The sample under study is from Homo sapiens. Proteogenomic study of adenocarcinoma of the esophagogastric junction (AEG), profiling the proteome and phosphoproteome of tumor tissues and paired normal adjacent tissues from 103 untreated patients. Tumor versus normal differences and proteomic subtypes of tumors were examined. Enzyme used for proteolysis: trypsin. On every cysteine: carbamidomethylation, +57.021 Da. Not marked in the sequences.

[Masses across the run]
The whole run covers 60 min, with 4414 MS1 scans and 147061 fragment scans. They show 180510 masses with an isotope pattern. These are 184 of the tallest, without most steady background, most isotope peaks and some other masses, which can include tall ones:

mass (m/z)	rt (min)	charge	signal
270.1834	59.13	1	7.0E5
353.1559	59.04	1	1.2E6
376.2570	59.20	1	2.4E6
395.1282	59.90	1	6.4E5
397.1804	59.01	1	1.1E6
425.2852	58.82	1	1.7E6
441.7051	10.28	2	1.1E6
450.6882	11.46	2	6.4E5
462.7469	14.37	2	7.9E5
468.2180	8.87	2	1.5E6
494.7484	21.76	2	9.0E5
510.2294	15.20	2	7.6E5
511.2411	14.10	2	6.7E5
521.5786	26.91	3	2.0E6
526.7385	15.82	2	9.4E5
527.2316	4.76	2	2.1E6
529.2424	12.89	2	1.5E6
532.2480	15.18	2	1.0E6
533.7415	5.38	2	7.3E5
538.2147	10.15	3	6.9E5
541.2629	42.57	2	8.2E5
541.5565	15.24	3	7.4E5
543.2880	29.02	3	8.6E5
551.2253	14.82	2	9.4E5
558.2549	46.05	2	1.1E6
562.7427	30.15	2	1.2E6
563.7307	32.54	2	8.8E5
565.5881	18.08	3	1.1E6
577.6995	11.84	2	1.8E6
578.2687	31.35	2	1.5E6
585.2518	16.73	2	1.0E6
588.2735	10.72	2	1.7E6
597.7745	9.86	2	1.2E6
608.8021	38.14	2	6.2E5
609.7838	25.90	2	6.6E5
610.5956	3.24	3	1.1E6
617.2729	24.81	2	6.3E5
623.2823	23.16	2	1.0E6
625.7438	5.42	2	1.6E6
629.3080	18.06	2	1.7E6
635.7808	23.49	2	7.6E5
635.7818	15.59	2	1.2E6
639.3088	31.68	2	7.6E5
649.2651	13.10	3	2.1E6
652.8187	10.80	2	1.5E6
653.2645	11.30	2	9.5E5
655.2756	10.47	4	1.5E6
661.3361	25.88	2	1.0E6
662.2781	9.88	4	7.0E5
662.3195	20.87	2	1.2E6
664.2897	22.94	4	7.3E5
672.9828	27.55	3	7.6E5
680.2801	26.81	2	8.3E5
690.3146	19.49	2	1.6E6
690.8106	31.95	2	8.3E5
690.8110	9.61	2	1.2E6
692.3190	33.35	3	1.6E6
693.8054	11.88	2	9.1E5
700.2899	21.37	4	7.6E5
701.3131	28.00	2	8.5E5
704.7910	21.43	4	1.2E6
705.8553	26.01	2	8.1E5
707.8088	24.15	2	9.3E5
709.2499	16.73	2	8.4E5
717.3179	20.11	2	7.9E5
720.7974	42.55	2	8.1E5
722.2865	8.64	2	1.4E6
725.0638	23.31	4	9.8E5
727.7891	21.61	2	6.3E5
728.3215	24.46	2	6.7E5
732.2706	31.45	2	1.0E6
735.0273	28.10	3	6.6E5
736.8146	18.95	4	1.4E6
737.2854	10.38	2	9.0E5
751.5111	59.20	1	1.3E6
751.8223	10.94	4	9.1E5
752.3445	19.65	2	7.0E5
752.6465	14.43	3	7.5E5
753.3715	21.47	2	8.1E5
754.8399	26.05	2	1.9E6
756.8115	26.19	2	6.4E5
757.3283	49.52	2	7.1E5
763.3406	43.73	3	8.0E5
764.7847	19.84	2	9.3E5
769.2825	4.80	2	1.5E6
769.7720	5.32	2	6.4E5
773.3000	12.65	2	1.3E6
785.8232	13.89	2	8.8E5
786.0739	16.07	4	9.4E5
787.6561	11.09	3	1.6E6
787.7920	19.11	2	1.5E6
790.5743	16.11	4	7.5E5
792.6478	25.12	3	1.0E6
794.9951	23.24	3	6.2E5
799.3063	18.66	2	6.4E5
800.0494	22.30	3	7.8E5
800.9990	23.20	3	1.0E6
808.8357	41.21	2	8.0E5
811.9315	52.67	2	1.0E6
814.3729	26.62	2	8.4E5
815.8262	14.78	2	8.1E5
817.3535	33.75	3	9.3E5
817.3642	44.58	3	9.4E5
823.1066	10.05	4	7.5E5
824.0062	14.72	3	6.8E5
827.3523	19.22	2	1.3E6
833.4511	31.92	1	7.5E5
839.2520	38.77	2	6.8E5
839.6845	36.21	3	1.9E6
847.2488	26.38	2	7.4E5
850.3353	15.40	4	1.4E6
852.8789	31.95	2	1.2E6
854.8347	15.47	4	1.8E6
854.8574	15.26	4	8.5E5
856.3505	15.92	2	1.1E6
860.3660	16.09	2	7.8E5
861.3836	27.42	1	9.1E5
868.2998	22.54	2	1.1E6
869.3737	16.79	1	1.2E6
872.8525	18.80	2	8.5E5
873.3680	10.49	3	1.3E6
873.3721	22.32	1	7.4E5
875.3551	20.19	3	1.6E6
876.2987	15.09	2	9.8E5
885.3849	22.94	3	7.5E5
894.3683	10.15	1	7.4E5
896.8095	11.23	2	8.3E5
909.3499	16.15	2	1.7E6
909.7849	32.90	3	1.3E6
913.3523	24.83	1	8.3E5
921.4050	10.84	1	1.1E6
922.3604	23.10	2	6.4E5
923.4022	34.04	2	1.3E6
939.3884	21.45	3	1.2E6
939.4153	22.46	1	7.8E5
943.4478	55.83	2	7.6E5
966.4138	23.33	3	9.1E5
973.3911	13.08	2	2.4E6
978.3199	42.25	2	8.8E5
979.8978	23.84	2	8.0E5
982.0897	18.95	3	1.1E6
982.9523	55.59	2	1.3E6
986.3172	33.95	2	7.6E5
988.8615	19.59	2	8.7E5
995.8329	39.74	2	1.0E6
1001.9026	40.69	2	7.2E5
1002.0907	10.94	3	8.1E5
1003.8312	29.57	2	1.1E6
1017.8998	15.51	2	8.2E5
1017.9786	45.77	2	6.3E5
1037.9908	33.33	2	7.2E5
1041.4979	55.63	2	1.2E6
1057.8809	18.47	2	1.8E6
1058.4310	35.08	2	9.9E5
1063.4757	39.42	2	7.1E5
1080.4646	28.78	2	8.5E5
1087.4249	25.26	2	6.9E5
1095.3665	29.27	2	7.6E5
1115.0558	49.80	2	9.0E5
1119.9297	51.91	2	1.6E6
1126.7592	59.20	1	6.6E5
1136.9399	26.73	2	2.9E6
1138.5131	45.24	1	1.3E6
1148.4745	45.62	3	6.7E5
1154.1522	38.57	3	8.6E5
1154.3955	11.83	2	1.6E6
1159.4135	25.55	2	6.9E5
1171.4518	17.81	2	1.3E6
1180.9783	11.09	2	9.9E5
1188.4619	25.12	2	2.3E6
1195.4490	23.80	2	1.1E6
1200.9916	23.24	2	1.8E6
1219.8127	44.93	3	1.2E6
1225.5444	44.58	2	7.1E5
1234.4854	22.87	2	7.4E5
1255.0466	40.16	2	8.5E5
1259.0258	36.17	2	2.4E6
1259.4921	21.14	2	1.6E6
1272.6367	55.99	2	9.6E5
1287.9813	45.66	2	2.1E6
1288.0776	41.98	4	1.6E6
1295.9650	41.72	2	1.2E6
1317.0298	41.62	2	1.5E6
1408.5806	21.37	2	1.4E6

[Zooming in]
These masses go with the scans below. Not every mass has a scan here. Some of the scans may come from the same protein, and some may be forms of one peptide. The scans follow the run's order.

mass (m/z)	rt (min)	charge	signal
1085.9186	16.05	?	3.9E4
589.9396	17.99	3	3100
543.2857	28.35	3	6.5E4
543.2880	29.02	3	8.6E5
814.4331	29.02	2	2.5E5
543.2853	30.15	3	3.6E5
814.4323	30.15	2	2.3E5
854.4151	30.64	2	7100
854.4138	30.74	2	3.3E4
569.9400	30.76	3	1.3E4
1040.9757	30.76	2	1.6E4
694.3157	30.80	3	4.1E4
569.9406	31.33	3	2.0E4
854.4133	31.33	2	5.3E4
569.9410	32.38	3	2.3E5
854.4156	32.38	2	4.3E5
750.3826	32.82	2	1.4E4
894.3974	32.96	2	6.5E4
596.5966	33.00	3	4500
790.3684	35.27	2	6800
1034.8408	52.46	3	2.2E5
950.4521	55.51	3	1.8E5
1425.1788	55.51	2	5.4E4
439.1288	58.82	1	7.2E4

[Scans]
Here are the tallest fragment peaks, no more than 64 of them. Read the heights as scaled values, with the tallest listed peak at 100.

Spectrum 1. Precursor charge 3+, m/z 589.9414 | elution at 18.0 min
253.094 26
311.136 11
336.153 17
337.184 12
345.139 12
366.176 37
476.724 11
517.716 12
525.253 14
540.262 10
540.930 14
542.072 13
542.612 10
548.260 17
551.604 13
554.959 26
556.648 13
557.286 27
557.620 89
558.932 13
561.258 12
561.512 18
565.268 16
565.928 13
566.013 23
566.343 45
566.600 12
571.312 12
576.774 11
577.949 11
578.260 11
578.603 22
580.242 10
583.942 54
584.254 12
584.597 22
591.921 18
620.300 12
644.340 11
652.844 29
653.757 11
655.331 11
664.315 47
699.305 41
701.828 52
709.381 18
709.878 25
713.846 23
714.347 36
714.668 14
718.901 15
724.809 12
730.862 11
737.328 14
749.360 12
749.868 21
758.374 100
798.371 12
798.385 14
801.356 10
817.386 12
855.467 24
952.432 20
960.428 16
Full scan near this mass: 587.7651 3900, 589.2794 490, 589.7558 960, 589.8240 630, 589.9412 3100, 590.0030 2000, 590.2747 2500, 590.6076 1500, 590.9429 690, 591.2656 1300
Marked peaks: y12^2 758.374, p-H2O^3 583.942, y11^2 701.828, y5 664.315, y5-H3PO4 566.343, b6-H2O 699.305, b3 366.176, b12-H3PO4^2 13C 714.347, y11-H3PO4^2 652.844, p-H3PO4^3 557.286, b2 253.094, y12-H3PO4^2 13C 709.878, b12-H3PO4^2 713.846, y12-NH3^2 749.868, y7 952.432, y12-H3PO4^2 709.381, y13^3 551.604, y10^2 620.300, b7-H2O 798.371, y10-H3PO4^2 571.312, y12-H2O^2 749.360, y7^2 476.724, y9^2 576.774
First choice: DHLYSTVCKPRS[Phospho]PK
Confidence: 0.99
Alternative assignments: n/a
Source protein: Transforming growth factor beta-1-induced transcript 1 protein (TGFB1I1, O43294)

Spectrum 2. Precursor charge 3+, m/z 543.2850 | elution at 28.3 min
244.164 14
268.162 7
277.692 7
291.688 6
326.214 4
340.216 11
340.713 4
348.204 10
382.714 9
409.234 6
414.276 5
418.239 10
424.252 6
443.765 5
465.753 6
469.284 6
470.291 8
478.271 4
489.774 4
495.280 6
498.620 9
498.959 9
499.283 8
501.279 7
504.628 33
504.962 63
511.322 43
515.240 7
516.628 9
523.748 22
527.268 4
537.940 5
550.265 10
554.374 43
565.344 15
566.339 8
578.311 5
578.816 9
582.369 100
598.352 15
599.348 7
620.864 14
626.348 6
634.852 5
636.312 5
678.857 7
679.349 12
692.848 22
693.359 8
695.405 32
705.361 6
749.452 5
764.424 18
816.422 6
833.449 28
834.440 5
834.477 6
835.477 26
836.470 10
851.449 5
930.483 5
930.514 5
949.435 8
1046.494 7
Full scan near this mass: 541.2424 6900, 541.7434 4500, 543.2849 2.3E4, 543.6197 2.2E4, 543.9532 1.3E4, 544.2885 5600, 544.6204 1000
Marked peaks: b5 582.369, a5 554.374, y5 511.322, y7 695.405, b8-H3PO4 835.477, b13^2 692.848, y10^2 523.748, y8-H3PO4 764.424, b5-NH3 565.344, y6 598.352, y2 244.164, b6^2 340.216, y7^2 348.204, b10-H2O^2 550.265, b8-H3PO4^2 418.239, y8-H3PO4^2 382.714, y9 949.435, int. PGL 268.162, y10-NH3^2 515.240, y10 1046.494, b5^2 291.688, b4 469.284, b12^2 636.312, y9-H3PO4 851.449
First choice: KRPSLPSS[Phospho]PSPGLPK
Confidence: 0.90
Alternative assignments: KRPSLPS[Phospho]SPSPGLPK (confidence 0.10)
Source protein: Transforming growth factor beta-1-induced transcript 1 protein (TGFB1I1, O43294)

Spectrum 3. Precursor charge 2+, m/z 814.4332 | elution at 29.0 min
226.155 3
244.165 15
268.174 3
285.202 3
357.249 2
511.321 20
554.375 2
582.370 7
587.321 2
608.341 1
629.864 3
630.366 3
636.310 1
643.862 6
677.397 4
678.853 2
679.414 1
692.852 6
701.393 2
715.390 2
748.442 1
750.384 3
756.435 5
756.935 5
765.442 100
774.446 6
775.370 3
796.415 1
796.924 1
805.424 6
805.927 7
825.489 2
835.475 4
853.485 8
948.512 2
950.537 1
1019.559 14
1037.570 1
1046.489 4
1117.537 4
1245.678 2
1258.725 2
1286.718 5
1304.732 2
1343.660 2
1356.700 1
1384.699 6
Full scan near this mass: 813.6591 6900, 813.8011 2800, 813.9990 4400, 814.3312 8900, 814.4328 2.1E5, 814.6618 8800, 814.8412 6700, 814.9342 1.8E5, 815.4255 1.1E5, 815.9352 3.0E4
The same neutral mass as scan 2, in a different charge state. A modification may sit on another residue here, which would move the fragments between the two sites. Shared peaks include that scan's b5, b12^2, b13^2, y2, y5 and y10.
Marked peaks: p-H3PO4^2 765.442, y5 511.321, y2 244.165, b10-H3PO4 1019.559, b8 853.485, b5 582.370, p-H2O^2 13C 805.927, b13-H3PO4^2 643.862, b13^2 692.852, b13 1384.699, p-H2O^2 805.424, b13-H3PO4 1286.718, y7-H3PO4 677.397, b8-H2O 835.475, y10 1046.489, b10 1117.537, b2-NH3 268.174, b2 285.202, y7 775.370, y2-H2O 226.155, y14^2 750.384, y10-H3PO4 948.512, a5 554.375, y3 357.249, y13 1343.660, b12-H3PO4^2 587.321, a8 825.489, y14-H3PO4^2 701.393, y13-H3PO4 1245.678, a13 1356.700, b6 679.414, b12^2 636.310, b7-H2O 748.442, b9 950.537
First choice: KRPSLPSSPS[Phospho]PGLPK
Confidence: 0.99
Alternative assignments: n/a
Source protein: Transforming growth factor beta-1-induced transcript 1 protein (TGFB1I1, O43294)

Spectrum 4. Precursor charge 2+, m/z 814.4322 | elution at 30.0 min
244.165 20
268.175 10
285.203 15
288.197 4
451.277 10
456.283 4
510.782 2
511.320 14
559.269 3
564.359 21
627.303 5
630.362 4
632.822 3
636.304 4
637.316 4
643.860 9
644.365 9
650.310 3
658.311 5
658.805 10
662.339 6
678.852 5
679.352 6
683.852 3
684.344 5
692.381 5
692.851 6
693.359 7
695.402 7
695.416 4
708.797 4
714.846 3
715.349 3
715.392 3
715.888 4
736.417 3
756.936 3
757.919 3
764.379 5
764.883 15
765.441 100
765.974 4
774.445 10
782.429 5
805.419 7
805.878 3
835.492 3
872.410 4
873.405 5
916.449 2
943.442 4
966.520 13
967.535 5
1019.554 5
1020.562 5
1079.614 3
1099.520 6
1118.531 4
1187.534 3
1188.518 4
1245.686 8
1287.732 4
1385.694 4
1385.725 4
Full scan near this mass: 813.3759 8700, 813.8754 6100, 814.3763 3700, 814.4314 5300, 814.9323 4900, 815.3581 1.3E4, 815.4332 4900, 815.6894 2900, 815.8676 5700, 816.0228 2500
The same precursor as scan 3. A modification may sit on another residue here, which would move the fragments between the two sites. Recurring here: that scan's b2, b12^2, b13^2, y2 and y5.
Marked peaks: p-H3PO4^2 765.441, b5-H3PO4 564.359, y2 244.165, b2 285.203, y5 511.320, y10 966.520, b4-H3PO4 451.277, b2-NH3 268.175, b13-H3PO4^2 13C 644.365, b13-H3PO4^2 643.860, y13-H3PO4 1245.686, y7 695.402, b13^2 13C 693.359, p-H2O^2 805.419, b13^2 692.851, b10-H2O 1099.520, b5 662.339, b10-H3PO4 13C 1020.562, b12-H2O^2 627.303, b14-H3PO4^2 692.381, b13-NH3^2 684.344, b10-H3PO4 1019.554, y8 782.429, b12^2 636.304, b10^2 559.269, y11 1079.614, b13-H2O^2 683.852, b8-H3PO4 835.492
First choice: KRPS[Phospho]LPSSPSPGLPK
Confidence: 0.99
Alternative assignments: n/a
Source protein: Transforming growth factor beta-1-induced transcript 1 protein (TGFB1I1, O43294)

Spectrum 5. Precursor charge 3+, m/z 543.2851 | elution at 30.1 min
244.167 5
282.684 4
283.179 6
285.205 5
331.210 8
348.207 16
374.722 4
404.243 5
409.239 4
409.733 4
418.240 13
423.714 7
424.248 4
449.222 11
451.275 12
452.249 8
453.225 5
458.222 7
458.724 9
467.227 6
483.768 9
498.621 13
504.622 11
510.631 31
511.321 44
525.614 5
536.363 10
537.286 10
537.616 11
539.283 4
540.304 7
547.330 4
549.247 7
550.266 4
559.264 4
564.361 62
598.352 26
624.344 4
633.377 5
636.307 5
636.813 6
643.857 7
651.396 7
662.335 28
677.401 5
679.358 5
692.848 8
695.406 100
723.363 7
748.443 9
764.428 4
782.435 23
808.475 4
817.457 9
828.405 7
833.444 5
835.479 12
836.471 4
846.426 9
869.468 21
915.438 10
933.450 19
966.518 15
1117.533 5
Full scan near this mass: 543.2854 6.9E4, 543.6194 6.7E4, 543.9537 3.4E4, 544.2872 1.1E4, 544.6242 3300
Same precursor as scan 2, but 2 min later. A modification may sit on another residue here, which would move the fragments between the two sites. Shared peaks include scan 2's b12^2, b13^2, y2, y5, y6, y7 and y7^2.
Marked peaks: y7 695.406, b5-H3PO4 564.361, y5 511.321, p-H3PO4^3 510.631, b5 662.335, y6 598.352, y8 782.435, y9 869.468, b8 933.450, y7^2 348.207, y10 966.518, b8-H3PO4^2 418.240, b8-H3PO4 835.479, b4-H3PO4 451.275, p-NH3^3 537.616, b8-H2O 915.438, p-H2O^3 537.286, b7-H3PO4 748.443, y10^2 483.768, b7 846.426, b6-H3PO4^2 331.210, int. PSPGL 452.249, b13^2 692.848, b13-H3PO4^2 643.857, b7^2 423.714, b4 549.247, b7-H2O 828.405, b8-H2O^2 458.222, y11^2 540.304, b12^2 13C 636.813, b8^2 467.227, y2 244.167, y7-H2O 677.401, b10 1117.533, b2 285.205, b12^2 636.307, b10^2 559.264, b7-H3PO4^2 374.722, b5-H3PO4^2 282.684, y8-H2O 764.428, b10-H2O^2 550.266
First choice: KRPS[Phospho]LPSSPSPGLPK
Confidence: 0.99
Alternative assignments: n/a
Source protein: Transforming growth factor beta-1-induced transcript 1 protein (TGFB1I1, O43294)

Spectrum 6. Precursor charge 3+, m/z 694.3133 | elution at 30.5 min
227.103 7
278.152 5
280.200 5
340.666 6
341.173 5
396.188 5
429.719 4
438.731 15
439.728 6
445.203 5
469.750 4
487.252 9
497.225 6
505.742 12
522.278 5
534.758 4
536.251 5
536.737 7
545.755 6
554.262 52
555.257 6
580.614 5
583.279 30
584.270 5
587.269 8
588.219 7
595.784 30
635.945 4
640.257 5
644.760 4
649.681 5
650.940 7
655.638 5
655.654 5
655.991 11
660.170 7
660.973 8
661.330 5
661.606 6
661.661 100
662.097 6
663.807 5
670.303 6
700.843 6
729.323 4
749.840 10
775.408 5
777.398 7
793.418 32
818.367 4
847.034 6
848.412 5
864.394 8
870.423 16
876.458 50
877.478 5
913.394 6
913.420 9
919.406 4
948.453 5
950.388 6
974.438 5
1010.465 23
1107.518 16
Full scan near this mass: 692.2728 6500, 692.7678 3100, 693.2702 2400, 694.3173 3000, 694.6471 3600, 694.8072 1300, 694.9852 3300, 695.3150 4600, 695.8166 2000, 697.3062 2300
Marked peaks: p-H3PO4^3 661.661, y10^2 554.262, b8-H3PO4 876.458, b7 793.418, b5 583.279, y11-H3PO4^2 595.784, y9 1010.465, b16-H3PO4^2 870.423, y10 1107.518, b8-H3PO4^2 438.731, y9^2 505.742, y13^2 749.840, y8 913.420, b9-H3PO4^2 487.252, y2-NH3 227.103, y9-NH3^2 497.225, y13-H3PO4^2 700.843, y10-NH3^2 545.755, b6^2 340.666, b7-H2O 775.408, b8 974.438, int. PPSY 445.203, b9^2 536.251, y6 729.323, b16^2 919.406, y11^2 644.760
First choice: ERPAEPLT[Phospho]PPPSYGHQPQ
Confidence: 0.90
Alternative assignments: n/a
Source protein: Transforming growth factor beta-1-induced transcript 1 protein (TGFB1I1, O43294)

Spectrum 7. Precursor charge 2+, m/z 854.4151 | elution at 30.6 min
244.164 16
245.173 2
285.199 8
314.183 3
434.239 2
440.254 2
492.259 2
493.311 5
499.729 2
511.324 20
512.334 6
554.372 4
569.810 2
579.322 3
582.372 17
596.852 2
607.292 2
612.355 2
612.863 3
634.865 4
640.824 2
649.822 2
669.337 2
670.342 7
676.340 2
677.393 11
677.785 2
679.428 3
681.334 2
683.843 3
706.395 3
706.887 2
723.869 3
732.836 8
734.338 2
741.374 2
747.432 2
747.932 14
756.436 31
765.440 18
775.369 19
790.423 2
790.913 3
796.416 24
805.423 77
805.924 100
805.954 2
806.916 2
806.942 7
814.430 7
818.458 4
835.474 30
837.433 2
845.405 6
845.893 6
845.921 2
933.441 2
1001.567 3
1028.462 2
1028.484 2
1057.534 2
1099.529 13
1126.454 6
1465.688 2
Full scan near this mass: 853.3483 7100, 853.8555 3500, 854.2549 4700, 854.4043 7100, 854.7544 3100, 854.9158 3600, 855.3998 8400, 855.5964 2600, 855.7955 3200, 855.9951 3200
Compared with scan 3, the neutral mass is about 79.96 Da heavier. Shared peaks include scan 3's b2, b5, b6, y2, y5 and y7. Shifted by that mass, divided by the ion's charge: scan 3's b8 to 933.441, b13^2 to 732.836, y10 to 1126.454.
Marked peaks: p-H3PO4^2 13C 805.924, p-H3PO4^2 805.423, b8-H3PO4 835.474, y5 511.324, y7 775.369, b5 582.372, y2 244.164, b10-H3PO4 1099.529, y7-H3PO4 677.393, b13^2 732.836, b2 285.199, y10 1126.454, p-H2O^2 845.405, p-NH3^2 845.893, a5 554.372, b13-H3PO4^2 683.843, b6 679.428, y10-H3PO4 1028.484, y14-H3PO4^2 741.374, b8 933.441
First choice: KRPSLPSS[Phospho]PS[Phospho]PGLPK
Confidence: 0.90
Alternative assignments: KRPSLPS[Phospho]SPS[Phospho]PGLPK (confidence 0.10)
Source protein: Transforming growth factor beta-1-induced transcript 1 protein (TGFB1I1, O43294)

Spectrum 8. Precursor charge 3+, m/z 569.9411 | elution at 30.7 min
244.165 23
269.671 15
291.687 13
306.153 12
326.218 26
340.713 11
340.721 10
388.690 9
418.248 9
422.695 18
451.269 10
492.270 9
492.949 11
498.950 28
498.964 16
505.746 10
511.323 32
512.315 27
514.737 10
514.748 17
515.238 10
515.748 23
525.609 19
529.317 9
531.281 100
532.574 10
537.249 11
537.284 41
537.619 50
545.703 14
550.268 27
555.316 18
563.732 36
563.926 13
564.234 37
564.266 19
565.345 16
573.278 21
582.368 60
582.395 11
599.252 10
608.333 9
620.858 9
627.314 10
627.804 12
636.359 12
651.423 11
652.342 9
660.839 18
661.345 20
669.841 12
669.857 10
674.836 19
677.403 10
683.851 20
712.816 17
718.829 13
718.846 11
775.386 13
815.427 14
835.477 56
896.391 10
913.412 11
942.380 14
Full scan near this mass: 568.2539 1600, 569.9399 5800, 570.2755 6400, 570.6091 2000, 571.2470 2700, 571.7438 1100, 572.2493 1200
Same neutral mass as scan 7, in a different charge state and at about the same time. Shared peaks include that scan's b5, y2, y5 and y7.
Marked peaks: b5 582.368, b8-H3PO4 835.477, p-H3PO4^3 13C 537.619, p-H3PO4^3 537.284, y10^2 13C 564.234, y10^2 563.732, y5 511.323, b10-H3PO4^2 550.268, y2 244.165, b9^2 515.748, b13-H3PO4^2 683.851, p-NH3^3 564.266, y8-H3PO4^2 422.695, y10-H3PO4^2 514.748, b5-NH3 565.345, y8 942.380, y7 775.386, b5^2 291.687, b10^2 599.252, y7-H3PO4 677.403, b12-H3PO4^2 627.314, b4-H2O 451.269, b8-H3PO4^2 418.248
First choice: KRPSLPSS[Phospho]PS[Phospho]PGLPK
Confidence: 0.90
Alternative assignments: KRPSLPS[Phospho]SPS[Phospho]PGLPK (confidence 0.05)
Source protein: Transforming growth factor beta-1-induced transcript 1 protein (TGFB1I1, O43294)

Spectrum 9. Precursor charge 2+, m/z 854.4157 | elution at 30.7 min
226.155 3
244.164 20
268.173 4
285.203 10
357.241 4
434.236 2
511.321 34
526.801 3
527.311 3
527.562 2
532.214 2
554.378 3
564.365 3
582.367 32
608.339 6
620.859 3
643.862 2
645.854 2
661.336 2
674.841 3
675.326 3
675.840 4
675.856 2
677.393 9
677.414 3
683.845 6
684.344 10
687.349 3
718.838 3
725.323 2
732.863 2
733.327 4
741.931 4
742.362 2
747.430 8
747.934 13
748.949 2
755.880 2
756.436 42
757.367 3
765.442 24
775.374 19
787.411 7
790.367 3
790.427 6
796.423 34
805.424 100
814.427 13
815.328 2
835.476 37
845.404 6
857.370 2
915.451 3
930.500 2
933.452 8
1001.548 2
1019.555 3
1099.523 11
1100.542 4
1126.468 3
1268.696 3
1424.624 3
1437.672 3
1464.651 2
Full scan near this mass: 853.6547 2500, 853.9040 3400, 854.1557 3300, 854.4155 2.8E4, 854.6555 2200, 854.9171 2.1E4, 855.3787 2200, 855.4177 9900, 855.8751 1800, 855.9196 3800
Same precursor as scan 7 and at about the same time. Recurring here: scan 7's b2, b5, b8, y2, y5, y7 and y10.
Marked peaks: p-H3PO4^2 805.424, b8-H3PO4 835.476, y5 511.321, b5 582.367, y2 244.164, y7 775.374, b10-H3PO4 1099.523, b2 285.203, b13-H3PO4^2 13C 684.344, y7-H3PO4 677.393, b8 933.452, b13-H3PO4^2 683.845, p-H2O^2 845.404, b2-NH3 268.173, y10 1126.468, a5 554.378, y7-H2O 757.367, y14^2 790.367, y2-H2O 226.155, b8-H2O 915.451, b5-H2O 564.365, b13 1464.651, int. PS[Phospho]PGL 532.214
First choice: KRPSLPSS[Phospho]PS[Phospho]PGLPK
Confidence: 0.85
Alternative assignments: n/a
Source protein: Transforming growth factor beta-1-induced transcript 1 protein (TGFB1I1, O43294)

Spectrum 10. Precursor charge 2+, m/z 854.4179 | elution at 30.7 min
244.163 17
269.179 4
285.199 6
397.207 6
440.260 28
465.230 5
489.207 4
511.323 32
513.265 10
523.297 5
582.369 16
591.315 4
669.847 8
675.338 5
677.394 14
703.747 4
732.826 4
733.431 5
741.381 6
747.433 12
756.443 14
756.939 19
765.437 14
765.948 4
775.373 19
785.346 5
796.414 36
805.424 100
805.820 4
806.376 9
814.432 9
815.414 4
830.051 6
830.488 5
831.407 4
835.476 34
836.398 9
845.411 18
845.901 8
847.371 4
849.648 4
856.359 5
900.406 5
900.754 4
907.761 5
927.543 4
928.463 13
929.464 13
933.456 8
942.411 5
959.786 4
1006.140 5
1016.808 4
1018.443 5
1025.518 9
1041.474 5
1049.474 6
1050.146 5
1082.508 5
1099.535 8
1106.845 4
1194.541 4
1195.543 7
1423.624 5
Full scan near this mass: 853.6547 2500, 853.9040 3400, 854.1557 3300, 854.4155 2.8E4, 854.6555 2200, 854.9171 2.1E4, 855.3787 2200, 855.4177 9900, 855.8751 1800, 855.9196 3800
The same precursor as scan 9 and at about the same time. Recurring here: scan 9's b2, b5, b8, y2, y5 and y7.
Marked peaks: p-H3PO4^2 805.424, b8-H3PO4 835.476, y5 511.323, y7 775.373, p-H2O^2 845.411, y2 244.163, b5 582.369, y7-H3PO4 677.394, p-NH3^2 845.901, b8 933.456, b10-H3PO4 1099.535, b2 285.199, y14-H3PO4^2 741.381, y13 1423.624, b13^2 732.826
First choice: KRPSLPSS[Phospho]PS[Phospho]PGLPK
Confidence: 0.70
Alternative assignments: KRPSLPS[Phospho]SPS[Phospho]PGLPK (confidence 0.15)
Source protein: Transforming growth factor beta-1-induced transcript 1 protein (TGFB1I1, O43294)

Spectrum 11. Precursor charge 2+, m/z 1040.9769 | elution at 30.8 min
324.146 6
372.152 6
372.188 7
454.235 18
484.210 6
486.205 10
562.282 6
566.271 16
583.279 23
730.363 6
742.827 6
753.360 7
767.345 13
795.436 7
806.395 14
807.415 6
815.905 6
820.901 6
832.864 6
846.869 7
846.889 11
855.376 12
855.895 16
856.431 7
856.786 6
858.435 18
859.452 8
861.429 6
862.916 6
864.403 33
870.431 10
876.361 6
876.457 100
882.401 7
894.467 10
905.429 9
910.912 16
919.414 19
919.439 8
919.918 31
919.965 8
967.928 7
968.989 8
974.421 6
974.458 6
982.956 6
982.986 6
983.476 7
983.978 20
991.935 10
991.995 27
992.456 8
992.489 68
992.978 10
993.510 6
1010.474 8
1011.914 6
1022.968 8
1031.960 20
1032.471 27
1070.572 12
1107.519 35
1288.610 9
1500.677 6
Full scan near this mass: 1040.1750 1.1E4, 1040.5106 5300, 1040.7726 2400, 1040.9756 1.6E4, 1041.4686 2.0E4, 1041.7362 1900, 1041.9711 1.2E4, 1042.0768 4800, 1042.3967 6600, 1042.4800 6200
The same neutral mass as scan 6, in a different charge state and at about the same time. The peaks in common include scan 6's b5, b8, b16^2, y9 and y10.
Marked peaks: b8-H3PO4 876.457, y10 1107.519, b16^2 13C 919.918, p-NH3^2 1032.471, p-H3PO4^2 991.995, b5 583.279, p-H2O^2 1031.960, b16^2 919.414, b4 454.235, y5 566.271, b16-NH3^2 910.912, b15-H3PO4^2 806.395, b15^2 855.376, b10-H3PO4 1070.572, int. YGHQ 486.205, b16-H3PO4^2 870.431, y9-H2O 992.456, y9 1010.474, y3 372.188, b15-NH3^2 846.869, b17^2 967.928, b8 974.421
First choice: ERPAEPLT[Phospho]PPPSYGHQPQ
Confidence: 0.99
Alternative assignments: n/a
Source protein: Transforming growth factor beta-1-induced transcript 1 protein (TGFB1I1, O43294)

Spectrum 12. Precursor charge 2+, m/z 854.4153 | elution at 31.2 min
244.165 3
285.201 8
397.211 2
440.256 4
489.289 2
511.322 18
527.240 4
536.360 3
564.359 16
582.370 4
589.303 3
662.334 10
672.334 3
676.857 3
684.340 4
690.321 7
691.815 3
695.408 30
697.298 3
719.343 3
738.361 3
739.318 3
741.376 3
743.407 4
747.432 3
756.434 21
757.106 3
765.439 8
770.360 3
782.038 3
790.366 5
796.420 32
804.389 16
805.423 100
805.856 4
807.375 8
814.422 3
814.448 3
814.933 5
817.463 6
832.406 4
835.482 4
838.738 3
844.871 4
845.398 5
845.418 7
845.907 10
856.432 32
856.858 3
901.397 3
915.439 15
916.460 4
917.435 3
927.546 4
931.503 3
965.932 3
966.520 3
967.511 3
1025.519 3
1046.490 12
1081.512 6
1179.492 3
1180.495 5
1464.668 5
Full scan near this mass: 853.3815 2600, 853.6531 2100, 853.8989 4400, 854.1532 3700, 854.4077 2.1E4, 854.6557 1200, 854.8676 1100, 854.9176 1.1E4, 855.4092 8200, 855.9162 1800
The same precursor as scan 7. A modification may sit on another residue here, which would move the fragments between the two sites. Shared peaks include that scan's b2, y2 and y5.
Marked peaks: p-H3PO4^2 805.423, y7 695.408, y5 511.322, b5-H3PO4 564.359, b8-H3PO4 915.439, y10 1046.490, p-NH3^2 845.907, b5 662.334, b2 285.201, b13 1464.668, y14^2 790.366, y2 244.165, b10-H2O 1179.492, b6-H2O 741.376
First choice: KRPS[Phospho]LPSS[Phospho]PSPGLPK
Confidence: 0.75
Alternative assignments: KRPS[Phospho]LPS[Phospho]SPSPGLPK (confidence 0.10)
Source protein: Transforming growth factor beta-1-induced transcript 1 protein (TGFB1I1, O43294)

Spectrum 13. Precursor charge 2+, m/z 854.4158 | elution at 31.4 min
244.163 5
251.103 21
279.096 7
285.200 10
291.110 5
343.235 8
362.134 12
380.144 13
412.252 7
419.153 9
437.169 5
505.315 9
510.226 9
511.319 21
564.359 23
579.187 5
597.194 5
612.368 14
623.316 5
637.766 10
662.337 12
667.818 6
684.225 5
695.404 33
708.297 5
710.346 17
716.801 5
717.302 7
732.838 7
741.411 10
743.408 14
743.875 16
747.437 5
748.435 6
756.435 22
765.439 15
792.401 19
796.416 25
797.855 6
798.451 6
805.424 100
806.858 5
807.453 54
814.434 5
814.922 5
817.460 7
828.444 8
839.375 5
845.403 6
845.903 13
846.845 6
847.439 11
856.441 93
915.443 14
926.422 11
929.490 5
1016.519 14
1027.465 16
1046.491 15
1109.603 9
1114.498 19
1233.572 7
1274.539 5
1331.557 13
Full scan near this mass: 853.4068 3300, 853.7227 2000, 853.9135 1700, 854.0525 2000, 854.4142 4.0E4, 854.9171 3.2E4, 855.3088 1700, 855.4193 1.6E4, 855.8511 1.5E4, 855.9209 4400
Same precursor as scan 9. A modification may sit on another residue here, which would move the fragments between the two sites. The peaks in common include scan 9's b2, y2 and y5.
Marked peaks: p-H3PO4^2 805.424, y7 695.404, b5-H3PO4 564.359, y5 511.319, y10 1046.491, b8-H3PO4 915.443, p-NH3^2 845.903, b5 662.337, b2 285.200, b13^2 732.838, p-H2O^2 845.403, b7-H3PO4 748.435, y2 244.163
First choice: KRPS[Phospho]LPSS[Phospho]PSPGLPK
Confidence: 0.80
Alternative assignments: KRPS[Phospho]LPS[Phospho]SPSPGLPK (confidence 0.05)
Source protein: Transforming growth factor beta-1-induced transcript 1 protein (TGFB1I1, O43294)

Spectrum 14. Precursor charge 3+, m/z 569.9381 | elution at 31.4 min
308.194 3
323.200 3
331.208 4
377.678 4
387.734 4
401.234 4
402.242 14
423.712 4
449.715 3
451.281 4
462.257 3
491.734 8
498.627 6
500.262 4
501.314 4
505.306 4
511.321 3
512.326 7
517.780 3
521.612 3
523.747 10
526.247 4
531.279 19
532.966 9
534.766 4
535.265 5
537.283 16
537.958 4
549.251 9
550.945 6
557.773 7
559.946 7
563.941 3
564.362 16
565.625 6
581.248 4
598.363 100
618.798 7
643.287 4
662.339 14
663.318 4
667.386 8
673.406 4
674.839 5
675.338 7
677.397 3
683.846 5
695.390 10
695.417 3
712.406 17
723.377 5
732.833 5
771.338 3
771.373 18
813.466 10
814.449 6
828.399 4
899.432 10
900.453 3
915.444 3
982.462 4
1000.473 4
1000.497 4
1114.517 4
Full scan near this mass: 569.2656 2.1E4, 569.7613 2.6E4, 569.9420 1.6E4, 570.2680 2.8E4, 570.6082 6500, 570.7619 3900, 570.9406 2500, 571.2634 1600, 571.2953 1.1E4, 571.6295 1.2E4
Against scan 4, the neutral mass is about 79.94 Da heavier. Recurring here: that scan's b5 and y5. Moved by the same mass, divided by the ion's charge: that scan's b13^2 to 732.833.
Marked peaks: b5-H3PO4 564.362, p-H3PO4^3 537.283, b5 662.339, y10^2 523.747, b4 549.251, b13^2 732.833, b13-H3PO4^2 683.846, b7^2 423.712, y13-H3PO4^2 663.318, b6-H3PO4^2 331.208, b7-H2O 828.399, b4-H3PO4 451.281, y7-H2O 677.397, b8-H3PO4 915.444, p-H2O^3 563.941, y5 511.321
First choice: KRPS[Phospho]LPSS[Phospho]PSPGLPK
Confidence: 0.75
Alternative assignments: KRPS[Phospho]LPSSPS[Phospho]PGLPK (confidence 0.15); KRPS[Phospho]LPS[Phospho]SPSPGLPK (confidence 0.05)
Source protein: Transforming growth factor beta-1-induced transcript 1 protein (TGFB1I1, O43294)

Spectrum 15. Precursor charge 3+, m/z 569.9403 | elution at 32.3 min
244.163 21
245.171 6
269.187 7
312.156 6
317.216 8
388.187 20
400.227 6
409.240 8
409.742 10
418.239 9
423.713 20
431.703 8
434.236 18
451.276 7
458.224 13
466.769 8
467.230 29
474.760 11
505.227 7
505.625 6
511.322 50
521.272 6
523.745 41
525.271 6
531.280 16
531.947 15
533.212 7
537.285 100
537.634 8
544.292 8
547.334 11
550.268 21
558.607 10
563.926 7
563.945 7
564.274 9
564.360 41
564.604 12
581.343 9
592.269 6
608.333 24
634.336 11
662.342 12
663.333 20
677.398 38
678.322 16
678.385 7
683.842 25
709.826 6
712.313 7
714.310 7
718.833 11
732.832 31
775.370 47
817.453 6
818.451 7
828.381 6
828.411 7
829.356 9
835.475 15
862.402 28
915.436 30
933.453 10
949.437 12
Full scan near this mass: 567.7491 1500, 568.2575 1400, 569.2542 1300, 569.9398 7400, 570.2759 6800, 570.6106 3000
The same precursor as scan 8, but 2 min later. A modification may sit on another residue here, which would move the fragments between the two sites. The peaks in common include scan 8's y2, y5 and y7.
Marked peaks: p-H3PO4^3 537.285, y5 511.322, y7 775.370, b5-H3PO4 564.360, y10^2 523.745, y7-H3PO4 677.398, b13^2 732.832, b8-H2O 915.436, b8^2 467.230, y8 862.402, b13-H3PO4^2 683.842, y2 244.163, b10-H3PO4^2 550.268, y7^2 388.187, y13-H3PO4^2 663.333, b7^2 423.713, y6 678.322, b8-H3PO4 835.475, b8-H2O^2 458.224, b5 662.342, p-NH3^3 13C 564.604, y9 949.437, a5 634.336, y10-H3PO4^2 474.760, b8 933.453, b8-H3PO4^2 418.239, p-NH3^3 564.274, y8^2 431.703, b9-H3PO4^2 466.769, b7-H2O 828.411, b4-H3PO4 451.276, p-H2O^3 563.945, y13^2 712.313
First choice: KRPS[Phospho]LPSSPS[Phospho]PGLPK
Confidence: 0.99
Alternative assignments: n/a
Source protein: Transforming growth factor beta-1-induced transcript 1 protein (TGFB1I1, O43294)

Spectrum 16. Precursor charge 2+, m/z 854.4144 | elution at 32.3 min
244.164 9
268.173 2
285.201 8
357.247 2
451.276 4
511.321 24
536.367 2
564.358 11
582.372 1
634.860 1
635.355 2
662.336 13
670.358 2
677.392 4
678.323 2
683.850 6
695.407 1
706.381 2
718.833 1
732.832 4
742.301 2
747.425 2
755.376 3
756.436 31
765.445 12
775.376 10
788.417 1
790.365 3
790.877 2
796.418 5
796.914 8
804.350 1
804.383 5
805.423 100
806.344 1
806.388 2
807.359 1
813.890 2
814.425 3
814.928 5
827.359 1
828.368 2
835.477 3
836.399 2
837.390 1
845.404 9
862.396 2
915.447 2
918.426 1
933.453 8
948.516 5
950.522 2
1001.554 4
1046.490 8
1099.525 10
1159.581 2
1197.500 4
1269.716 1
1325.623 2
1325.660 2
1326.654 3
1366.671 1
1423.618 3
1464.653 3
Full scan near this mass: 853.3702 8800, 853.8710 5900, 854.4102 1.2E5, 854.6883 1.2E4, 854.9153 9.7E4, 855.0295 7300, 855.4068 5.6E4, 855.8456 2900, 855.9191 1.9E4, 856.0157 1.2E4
Same precursor as scan 7, but 2 min later. A modification may sit on another residue here, which would move the fragments between the two sites. Shared peaks include scan 7's b2, b8, b13^2, y2, y5 and y7.
Marked peaks: p-H3PO4^2 805.423, y5 511.321, b5 662.336, b5-H3PO4 564.358, b10-H3PO4 1099.525, y7 775.376, p-H2O^2 845.404, y2 244.164, b2 285.201, y10 1046.490, b8 933.453, b13-H3PO4^2 683.850, y10-H3PO4 948.516, b13^2 732.832, b4-H3PO4 451.276, b10 1197.500, y7-H3PO4 677.392, b8-H3PO4 835.477, y13 1423.618, b13 1464.653, y14^2 790.365, y8 862.396, b8-H2O 915.447, b2-NH3 268.173, y3 357.247, y11 1159.581, y6 678.323, y13-H3PO4 1325.660, b13-H3PO4 1366.671
First choice: KRPS[Phospho]LPSSPS[Phospho]PGLPK
Confidence: 0.99
Alternative assignments: n/a
Source protein: Transforming growth factor beta-1-induced transcript 1 protein (TGFB1I1, O43294)

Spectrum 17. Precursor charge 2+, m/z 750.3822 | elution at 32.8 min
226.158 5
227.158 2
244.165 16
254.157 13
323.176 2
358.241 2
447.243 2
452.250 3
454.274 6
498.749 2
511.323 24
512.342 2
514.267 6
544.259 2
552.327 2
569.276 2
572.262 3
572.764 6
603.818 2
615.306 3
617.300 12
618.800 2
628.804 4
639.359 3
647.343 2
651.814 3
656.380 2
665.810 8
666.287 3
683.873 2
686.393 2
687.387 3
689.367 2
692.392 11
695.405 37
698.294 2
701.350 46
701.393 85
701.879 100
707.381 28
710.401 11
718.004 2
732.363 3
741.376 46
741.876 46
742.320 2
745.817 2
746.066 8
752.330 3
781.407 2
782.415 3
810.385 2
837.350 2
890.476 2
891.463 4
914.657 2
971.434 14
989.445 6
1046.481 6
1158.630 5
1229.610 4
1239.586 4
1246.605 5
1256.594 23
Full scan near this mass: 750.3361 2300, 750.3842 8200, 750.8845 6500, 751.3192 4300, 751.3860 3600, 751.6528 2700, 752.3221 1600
Against scan 2, the neutral mass is about 128.08 Da lighter. The peaks in common include scan 2's y2, y5, y7 and y10. Shifted by that mass, divided by the ion's charge: scan 2's b5 to 454.274 (b4 here), b12^2 to 572.262 (b11^2 here), b13^2 to 628.804 (b12^2 here).
Marked peaks: p-H3PO4^2 701.393, p-NH3^2 741.876, p-H2O^2 741.376, y7 695.405, b7-H3PO4 707.381, y5 511.323, b12 1256.594, y2 244.165, b9-H2O 971.434, b2 254.157, b9 989.445, b4 454.274, y10 1046.481, b12-H3PO4 1158.630, y12 1246.605, b12-NH3 1239.586, b9-H3PO4 891.463, b12^2 628.804, int. PSPGL 452.250, b11^2 572.262
First choice: RPSLPSS[Phospho]PSPGLPK
Confidence: 0.55
Alternative assignments: RPSLPS[Phospho]SPSPGLPK (confidence 0.35)
Source protein: Transforming growth factor beta-1-induced transcript 1 protein (TGFB1I1, O43294)

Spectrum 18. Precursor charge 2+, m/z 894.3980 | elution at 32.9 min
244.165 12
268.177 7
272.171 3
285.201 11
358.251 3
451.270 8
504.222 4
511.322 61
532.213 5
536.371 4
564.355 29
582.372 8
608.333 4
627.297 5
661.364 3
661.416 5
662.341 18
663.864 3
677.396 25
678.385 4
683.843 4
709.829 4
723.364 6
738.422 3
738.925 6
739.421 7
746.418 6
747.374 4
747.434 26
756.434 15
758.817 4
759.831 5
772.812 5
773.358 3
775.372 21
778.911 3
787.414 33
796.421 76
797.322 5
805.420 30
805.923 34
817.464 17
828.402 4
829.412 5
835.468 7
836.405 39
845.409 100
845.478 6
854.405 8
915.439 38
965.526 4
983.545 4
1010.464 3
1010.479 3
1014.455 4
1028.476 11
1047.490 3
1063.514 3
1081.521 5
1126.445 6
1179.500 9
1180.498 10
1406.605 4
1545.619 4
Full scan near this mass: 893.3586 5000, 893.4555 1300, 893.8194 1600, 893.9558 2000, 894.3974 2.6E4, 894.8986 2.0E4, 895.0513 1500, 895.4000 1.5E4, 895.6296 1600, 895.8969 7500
Relative to scan 9, this peptide measures about 79.96 Da heavier. Shared peaks include scan 9's b2, y2, y5, y7 and y10. Moved by the same mass: that scan's b5 to 662.341.
Marked peaks: p-H3PO4^2 845.409, y5 511.322, b8-H3PO4 915.439, b5-H3PO4 564.355, y7-H3PO4 677.396, y7 775.372, b5 662.341, y2 244.165, y10-H3PO4 1028.476, b2 285.201, b10-H3PO4 13C 1180.498, b10-H3PO4 1179.500, b4-H3PO4 451.270, b2-NH3 268.177, y10 1126.445, b6-H3PO4 661.416, b13^2 772.812, int. PS[Phospho]PGL 532.213, b7-H2O 828.402
First choice: KRPS[Phospho]LPSS[Phospho]PS[Phospho]PGLPK
Confidence: 0.75
Alternative assignments: KRPS[Phospho]LPS[Phospho]SPS[Phospho]PGLPK (confidence 0.20)
Source protein: Transforming growth factor beta-1-induced transcript 1 protein (TGFB1I1, O43294)

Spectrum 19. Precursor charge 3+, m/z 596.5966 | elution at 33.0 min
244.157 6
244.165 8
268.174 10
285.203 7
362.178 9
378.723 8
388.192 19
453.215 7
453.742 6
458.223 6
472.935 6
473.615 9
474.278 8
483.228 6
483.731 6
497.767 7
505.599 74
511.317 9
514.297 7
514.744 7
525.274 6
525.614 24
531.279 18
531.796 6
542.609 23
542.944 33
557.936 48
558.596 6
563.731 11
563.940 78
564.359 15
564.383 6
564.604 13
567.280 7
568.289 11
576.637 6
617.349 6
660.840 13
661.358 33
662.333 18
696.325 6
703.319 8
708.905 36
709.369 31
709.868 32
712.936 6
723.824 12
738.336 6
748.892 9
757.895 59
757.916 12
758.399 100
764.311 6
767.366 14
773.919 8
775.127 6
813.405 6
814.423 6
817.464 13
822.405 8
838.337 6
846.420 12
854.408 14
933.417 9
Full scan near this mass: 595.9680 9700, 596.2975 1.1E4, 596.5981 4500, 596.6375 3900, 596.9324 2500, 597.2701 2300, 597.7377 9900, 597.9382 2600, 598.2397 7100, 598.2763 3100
Relative to scan 9, the neutral mass is about 79.95 Da heavier. The peaks in common include scan 9's b2 and y2. Moved by the same mass: that scan's b5 to 662.333.
Marked peaks: p-H3PO4^3 563.940, y7^2 388.192, b5 662.333, b5-H3PO4 564.359, b13-H3PO4^2 723.824, b7 846.420, y10^2 563.731, b2-NH3 268.174, y2 244.165, y10-H3PO4^2 514.744, b2 285.203, b8-H3PO4^2 458.223, b13-NH3^2 764.311
First choice: KRPS[Phospho]LPSS[Phospho]PS[Phospho]PGLPK
Confidence: 0.60
Alternative assignments: n/a
Source protein: Transforming growth factor beta-1-induced transcript 1 protein (TGFB1I1, O43294), if the peptide is right

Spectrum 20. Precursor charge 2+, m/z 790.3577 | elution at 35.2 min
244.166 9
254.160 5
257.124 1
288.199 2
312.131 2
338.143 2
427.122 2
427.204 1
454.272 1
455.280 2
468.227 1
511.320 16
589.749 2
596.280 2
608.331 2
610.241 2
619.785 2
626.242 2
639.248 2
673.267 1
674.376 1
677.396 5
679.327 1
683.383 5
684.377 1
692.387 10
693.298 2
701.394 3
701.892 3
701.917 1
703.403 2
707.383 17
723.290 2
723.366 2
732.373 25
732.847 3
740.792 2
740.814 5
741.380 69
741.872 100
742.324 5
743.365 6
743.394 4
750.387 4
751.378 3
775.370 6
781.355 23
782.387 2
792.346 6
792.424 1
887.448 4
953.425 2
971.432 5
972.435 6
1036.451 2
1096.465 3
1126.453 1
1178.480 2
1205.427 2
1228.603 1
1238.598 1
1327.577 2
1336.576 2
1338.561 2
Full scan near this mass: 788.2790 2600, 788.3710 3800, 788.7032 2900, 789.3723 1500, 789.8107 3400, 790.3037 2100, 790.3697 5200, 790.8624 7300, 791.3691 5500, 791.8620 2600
Against scan 3, this peptide measures about 48.15 Da lighter. The peaks in common include scan 3's y2, y5 and y7. Moved by the same mass: that scan's b13 to 1336.576 (b12 here).
Marked peaks: p-H3PO4^2 741.380, p-H2O^2 781.355, b7-H3PO4 707.383, y5 511.320, y2 244.166, y7 775.370, y7-H3PO4 677.396, b2 254.160, b9-H3PO4 971.432, b12 1336.576, y12-H3PO4 1228.603, y10 1126.453, b12-H3PO4 1238.598, b4 454.272
First choice: RPSLPSS[Phospho]PS[Phospho]PGLPK
Confidence: 0.65
Alternative assignments: RPSLPS[Phospho]SPS[Phospho]PGLPK (confidence 0.25)
Source protein: Transforming growth factor beta-1-induced transcript 1 protein (TGFB1I1, O43294)

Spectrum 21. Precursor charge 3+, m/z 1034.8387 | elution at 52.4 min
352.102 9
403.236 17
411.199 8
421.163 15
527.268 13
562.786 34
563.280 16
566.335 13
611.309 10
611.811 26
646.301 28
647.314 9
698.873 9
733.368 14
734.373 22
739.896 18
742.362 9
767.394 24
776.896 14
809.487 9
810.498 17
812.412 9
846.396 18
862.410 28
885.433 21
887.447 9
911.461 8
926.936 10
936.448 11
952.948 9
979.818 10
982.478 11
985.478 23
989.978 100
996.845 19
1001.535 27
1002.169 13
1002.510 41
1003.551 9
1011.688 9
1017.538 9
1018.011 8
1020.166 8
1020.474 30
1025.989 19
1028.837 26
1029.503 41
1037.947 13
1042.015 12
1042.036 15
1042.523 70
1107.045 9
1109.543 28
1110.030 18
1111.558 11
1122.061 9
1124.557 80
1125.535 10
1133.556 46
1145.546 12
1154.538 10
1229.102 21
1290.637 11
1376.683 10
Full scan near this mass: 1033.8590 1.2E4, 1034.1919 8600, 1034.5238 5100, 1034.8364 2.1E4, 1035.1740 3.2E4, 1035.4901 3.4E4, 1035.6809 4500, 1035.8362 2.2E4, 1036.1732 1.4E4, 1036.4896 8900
Marked peaks: y19^2 989.978, b11 1124.557, y10 1133.556, p-H3PO4^3 13C 1002.510, b11^2 562.786, y9 1020.474, y22^2 1109.543, b5 646.301, y7 862.410, p-H2O^3 1028.837, b20^2 985.478, b8 885.433, y25^2 1229.102, y3 403.236, b3 421.163, b14^2 733.368, b15^2 776.896, b10^2 527.268, p-H3PO4^3 1002.169, b21^2 1042.015, b9 982.478, b12^2 611.309, b19-H2O^2 926.936, y13 1376.683
First choice: PRS[Phospho]PKPAAPAAPPFSSSSGVLGTGLCELDR
Confidence: 0.90
Alternative assignments: n/a
Source protein: Transforming growth factor beta-1-induced transcript 1 protein (TGFB1I1, O43294)

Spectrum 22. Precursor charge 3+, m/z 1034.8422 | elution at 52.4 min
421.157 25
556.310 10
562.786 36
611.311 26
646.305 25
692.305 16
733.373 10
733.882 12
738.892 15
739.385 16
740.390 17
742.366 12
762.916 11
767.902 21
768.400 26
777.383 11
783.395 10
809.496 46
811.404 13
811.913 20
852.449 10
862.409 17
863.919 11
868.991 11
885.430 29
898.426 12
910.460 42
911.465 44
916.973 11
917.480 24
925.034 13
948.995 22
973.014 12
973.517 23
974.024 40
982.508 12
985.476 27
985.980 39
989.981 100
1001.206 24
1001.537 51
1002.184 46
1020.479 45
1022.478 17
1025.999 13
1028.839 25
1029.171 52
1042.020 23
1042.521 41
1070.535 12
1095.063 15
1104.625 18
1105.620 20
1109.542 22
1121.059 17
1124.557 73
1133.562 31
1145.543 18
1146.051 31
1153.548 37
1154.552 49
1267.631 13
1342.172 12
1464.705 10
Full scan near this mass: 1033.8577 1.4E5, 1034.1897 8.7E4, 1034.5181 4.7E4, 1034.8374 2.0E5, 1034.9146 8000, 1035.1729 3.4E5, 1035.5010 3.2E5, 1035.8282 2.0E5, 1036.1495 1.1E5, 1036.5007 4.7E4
Same precursor as scan 21 and at about the same time. The peaks in common include that scan's b14^2, b20^2, b21^2, y7, y9, y10, y19^2 and y22^2.
Marked peaks: y19^2 989.981, b11 1124.557, p-NH3^3 1029.171, p-H3PO4^3 1002.184, y9 1020.479, b21^2 13C 1042.521, b20^2 13C 985.980, b11^2 562.786, y10 1133.562, b8 885.430, b20^2 985.476, b12^2 611.311, b5 646.305, b3 421.157, p-H2O^3 1028.839, b21^2 1042.020, y22^2 1109.542, b16-H2O^2 13C 811.913, b23^2 1121.059, y7 862.409, y5 692.305, b16-H2O^2 811.404, b22^2 1070.535, b18-H2O^2 898.426, b17^2 863.919, b29^2 1464.705, b14^2 733.373
First choice: PRS[Phospho]PKPAAPAAPPFSSSSGVLGTGLCELDR
Confidence: 0.90
Alternative assignments: n/a
Source protein: Transforming growth factor beta-1-induced transcript 1 protein (TGFB1I1, O43294)

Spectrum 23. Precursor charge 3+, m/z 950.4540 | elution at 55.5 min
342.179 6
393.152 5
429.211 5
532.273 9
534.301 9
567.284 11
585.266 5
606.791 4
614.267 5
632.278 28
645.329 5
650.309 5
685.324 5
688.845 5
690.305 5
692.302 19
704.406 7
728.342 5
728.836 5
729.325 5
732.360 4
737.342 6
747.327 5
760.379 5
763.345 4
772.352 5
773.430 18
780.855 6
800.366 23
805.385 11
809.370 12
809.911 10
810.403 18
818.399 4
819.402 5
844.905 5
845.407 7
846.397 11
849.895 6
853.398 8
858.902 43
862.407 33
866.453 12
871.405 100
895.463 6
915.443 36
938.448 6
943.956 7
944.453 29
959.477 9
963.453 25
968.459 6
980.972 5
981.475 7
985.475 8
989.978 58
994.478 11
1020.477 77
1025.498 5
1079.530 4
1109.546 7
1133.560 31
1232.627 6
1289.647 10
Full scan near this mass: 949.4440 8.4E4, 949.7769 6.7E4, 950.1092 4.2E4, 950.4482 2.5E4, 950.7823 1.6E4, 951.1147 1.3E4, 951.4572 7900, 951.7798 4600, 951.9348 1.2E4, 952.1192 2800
Compared with scan 21, this peptide measures about 253.15 Da lighter. Recurring here: that scan's y7, y9, y10, y19^2 and y22^2. Shifted by that mass, divided by the ion's charge: scan 21's b5 to 393.152 (b3 here), b8 to 632.278 (b6 here), b9 to 729.325 (b7 here), b11 to 871.405 (b9 here), b14^2 to 606.791 (b12^2 here).
Marked peaks: b9 871.405, y9 1020.477, y19^2 989.978, b18^2 858.902, b19^2 915.443, y7 862.407, y10 1133.560, p-H2O^3 944.453, b6 632.278, y8 963.453, b8 800.366, y5 692.302, b9-H3PO4 773.430, b17^2 809.370, b19-H3PO4^2 866.453, y10^2 567.284, y6 805.385, b21^2 994.478, b18-H3PO4^2 809.911, y12 1289.647, y4 532.273, b6-H3PO4 534.301, b9-H2O 853.398, b21-H2O^2 985.475, b20^2 943.956, y22^2 1109.546, y19-NH3^2 981.475, int. PPF 342.179, b18-H2O^2 849.895, b15^2 737.342, y11 1232.627, b16^2 780.855, b10 968.459, b15-H2O^2 13C 728.836, y19-H2O^2 980.972, int. PPFS 429.211, y20^2 1025.498, y13^2 688.845, b13^2 650.309, b17-H3PO4^2 760.379, b7 729.325, y12^2 645.329, b3 393.152, b15-H2O^2 728.342, b6-H2O 614.267, b23^2 1079.530, b12^2 606.791, y14^2 732.360
First choice: S[Phospho]PKPAAPAAPPFSSSSGVLGTGLCELDR
Confidence: 0.99
Alternative assignments: n/a
Source protein: Transforming growth factor beta-1-induced transcript 1 protein (TGFB1I1, O43294)

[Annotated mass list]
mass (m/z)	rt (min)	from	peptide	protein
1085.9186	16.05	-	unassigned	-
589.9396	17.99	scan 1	DHLYSTVCKPRS[Phospho]PK	TGFB1I1
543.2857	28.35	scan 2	KRPSLPSS[Phospho]PSPGLPK (site uncertain)	TGFB1I1
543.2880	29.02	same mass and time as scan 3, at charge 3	KRPSLPSSPS[Phospho]PGLPK	TGFB1I1
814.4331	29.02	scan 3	KRPSLPSSPS[Phospho]PGLPK	TGFB1I1
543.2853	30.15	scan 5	KRPS[Phospho]LPSSPSPGLPK	TGFB1I1
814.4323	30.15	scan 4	KRPS[Phospho]LPSSPSPGLPK	TGFB1I1
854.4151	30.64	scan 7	KRPSLPSS[Phospho]PS[Phospho]PGLPK (site uncertain)	TGFB1I1
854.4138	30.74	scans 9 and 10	KRPSLPSS[Phospho]PS[Phospho]PGLPK	TGFB1I1
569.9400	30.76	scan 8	KRPSLPSS[Phospho]PS[Phospho]PGLPK (site uncertain)	TGFB1I1
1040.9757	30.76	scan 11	ERPAEPLT[Phospho]PPPSYGHQPQ	TGFB1I1
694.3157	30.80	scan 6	ERPAEPLT[Phospho]PPPSYGHQPQ	TGFB1I1
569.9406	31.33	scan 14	KRPS[Phospho]LPSS[Phospho]PSPGLPK (site uncertain)	TGFB1I1
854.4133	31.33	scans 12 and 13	KRPS[Phospho]LPSS[Phospho]PSPGLPK (site uncertain)	TGFB1I1
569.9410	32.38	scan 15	KRPS[Phospho]LPSSPS[Phospho]PGLPK	TGFB1I1
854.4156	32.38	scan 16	KRPS[Phospho]LPSSPS[Phospho]PGLPK	TGFB1I1
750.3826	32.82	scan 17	RPSLPSS[Phospho]PSPGLPK (site uncertain)	TGFB1I1
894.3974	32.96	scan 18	KRPS[Phospho]LPSS[Phospho]PS[Phospho]PGLPK (site uncertain)	TGFB1I1
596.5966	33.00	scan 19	KRPS[Phospho]LPSS[Phospho]PS[Phospho]PGLPK (uncertain)	TGFB1I1, if the peptide is right
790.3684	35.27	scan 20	RPSLPSS[Phospho]PS[Phospho]PGLPK (site uncertain)	TGFB1I1
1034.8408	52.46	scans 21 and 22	PRS[Phospho]PKPAAPAAPPFSSSSGVLGTGLCELDR	TGFB1I1
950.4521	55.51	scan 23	S[Phospho]PKPAAPAAPPFSSSSGVLGTGLCELDR	TGFB1I1
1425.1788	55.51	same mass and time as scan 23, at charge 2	S[Phospho]PKPAAPAAPPFSSSSGVLGTGLCELDR	TGFB1I1
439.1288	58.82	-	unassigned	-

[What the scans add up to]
- Scans 1, 2, 3, 4, 5, 6, 7, 8, 9, 10, 11, 12, 13, 14, 15, 16, 17, 18, 20, 21, 22 and 23: 6 peptides of Transforming growth factor beta-1-induced transcript 1 protein (TGFB1I1, O43294). These scans cover residues 26-43, 57-95 and 134-148 of its 461 residues. Scan 19 may belong here too.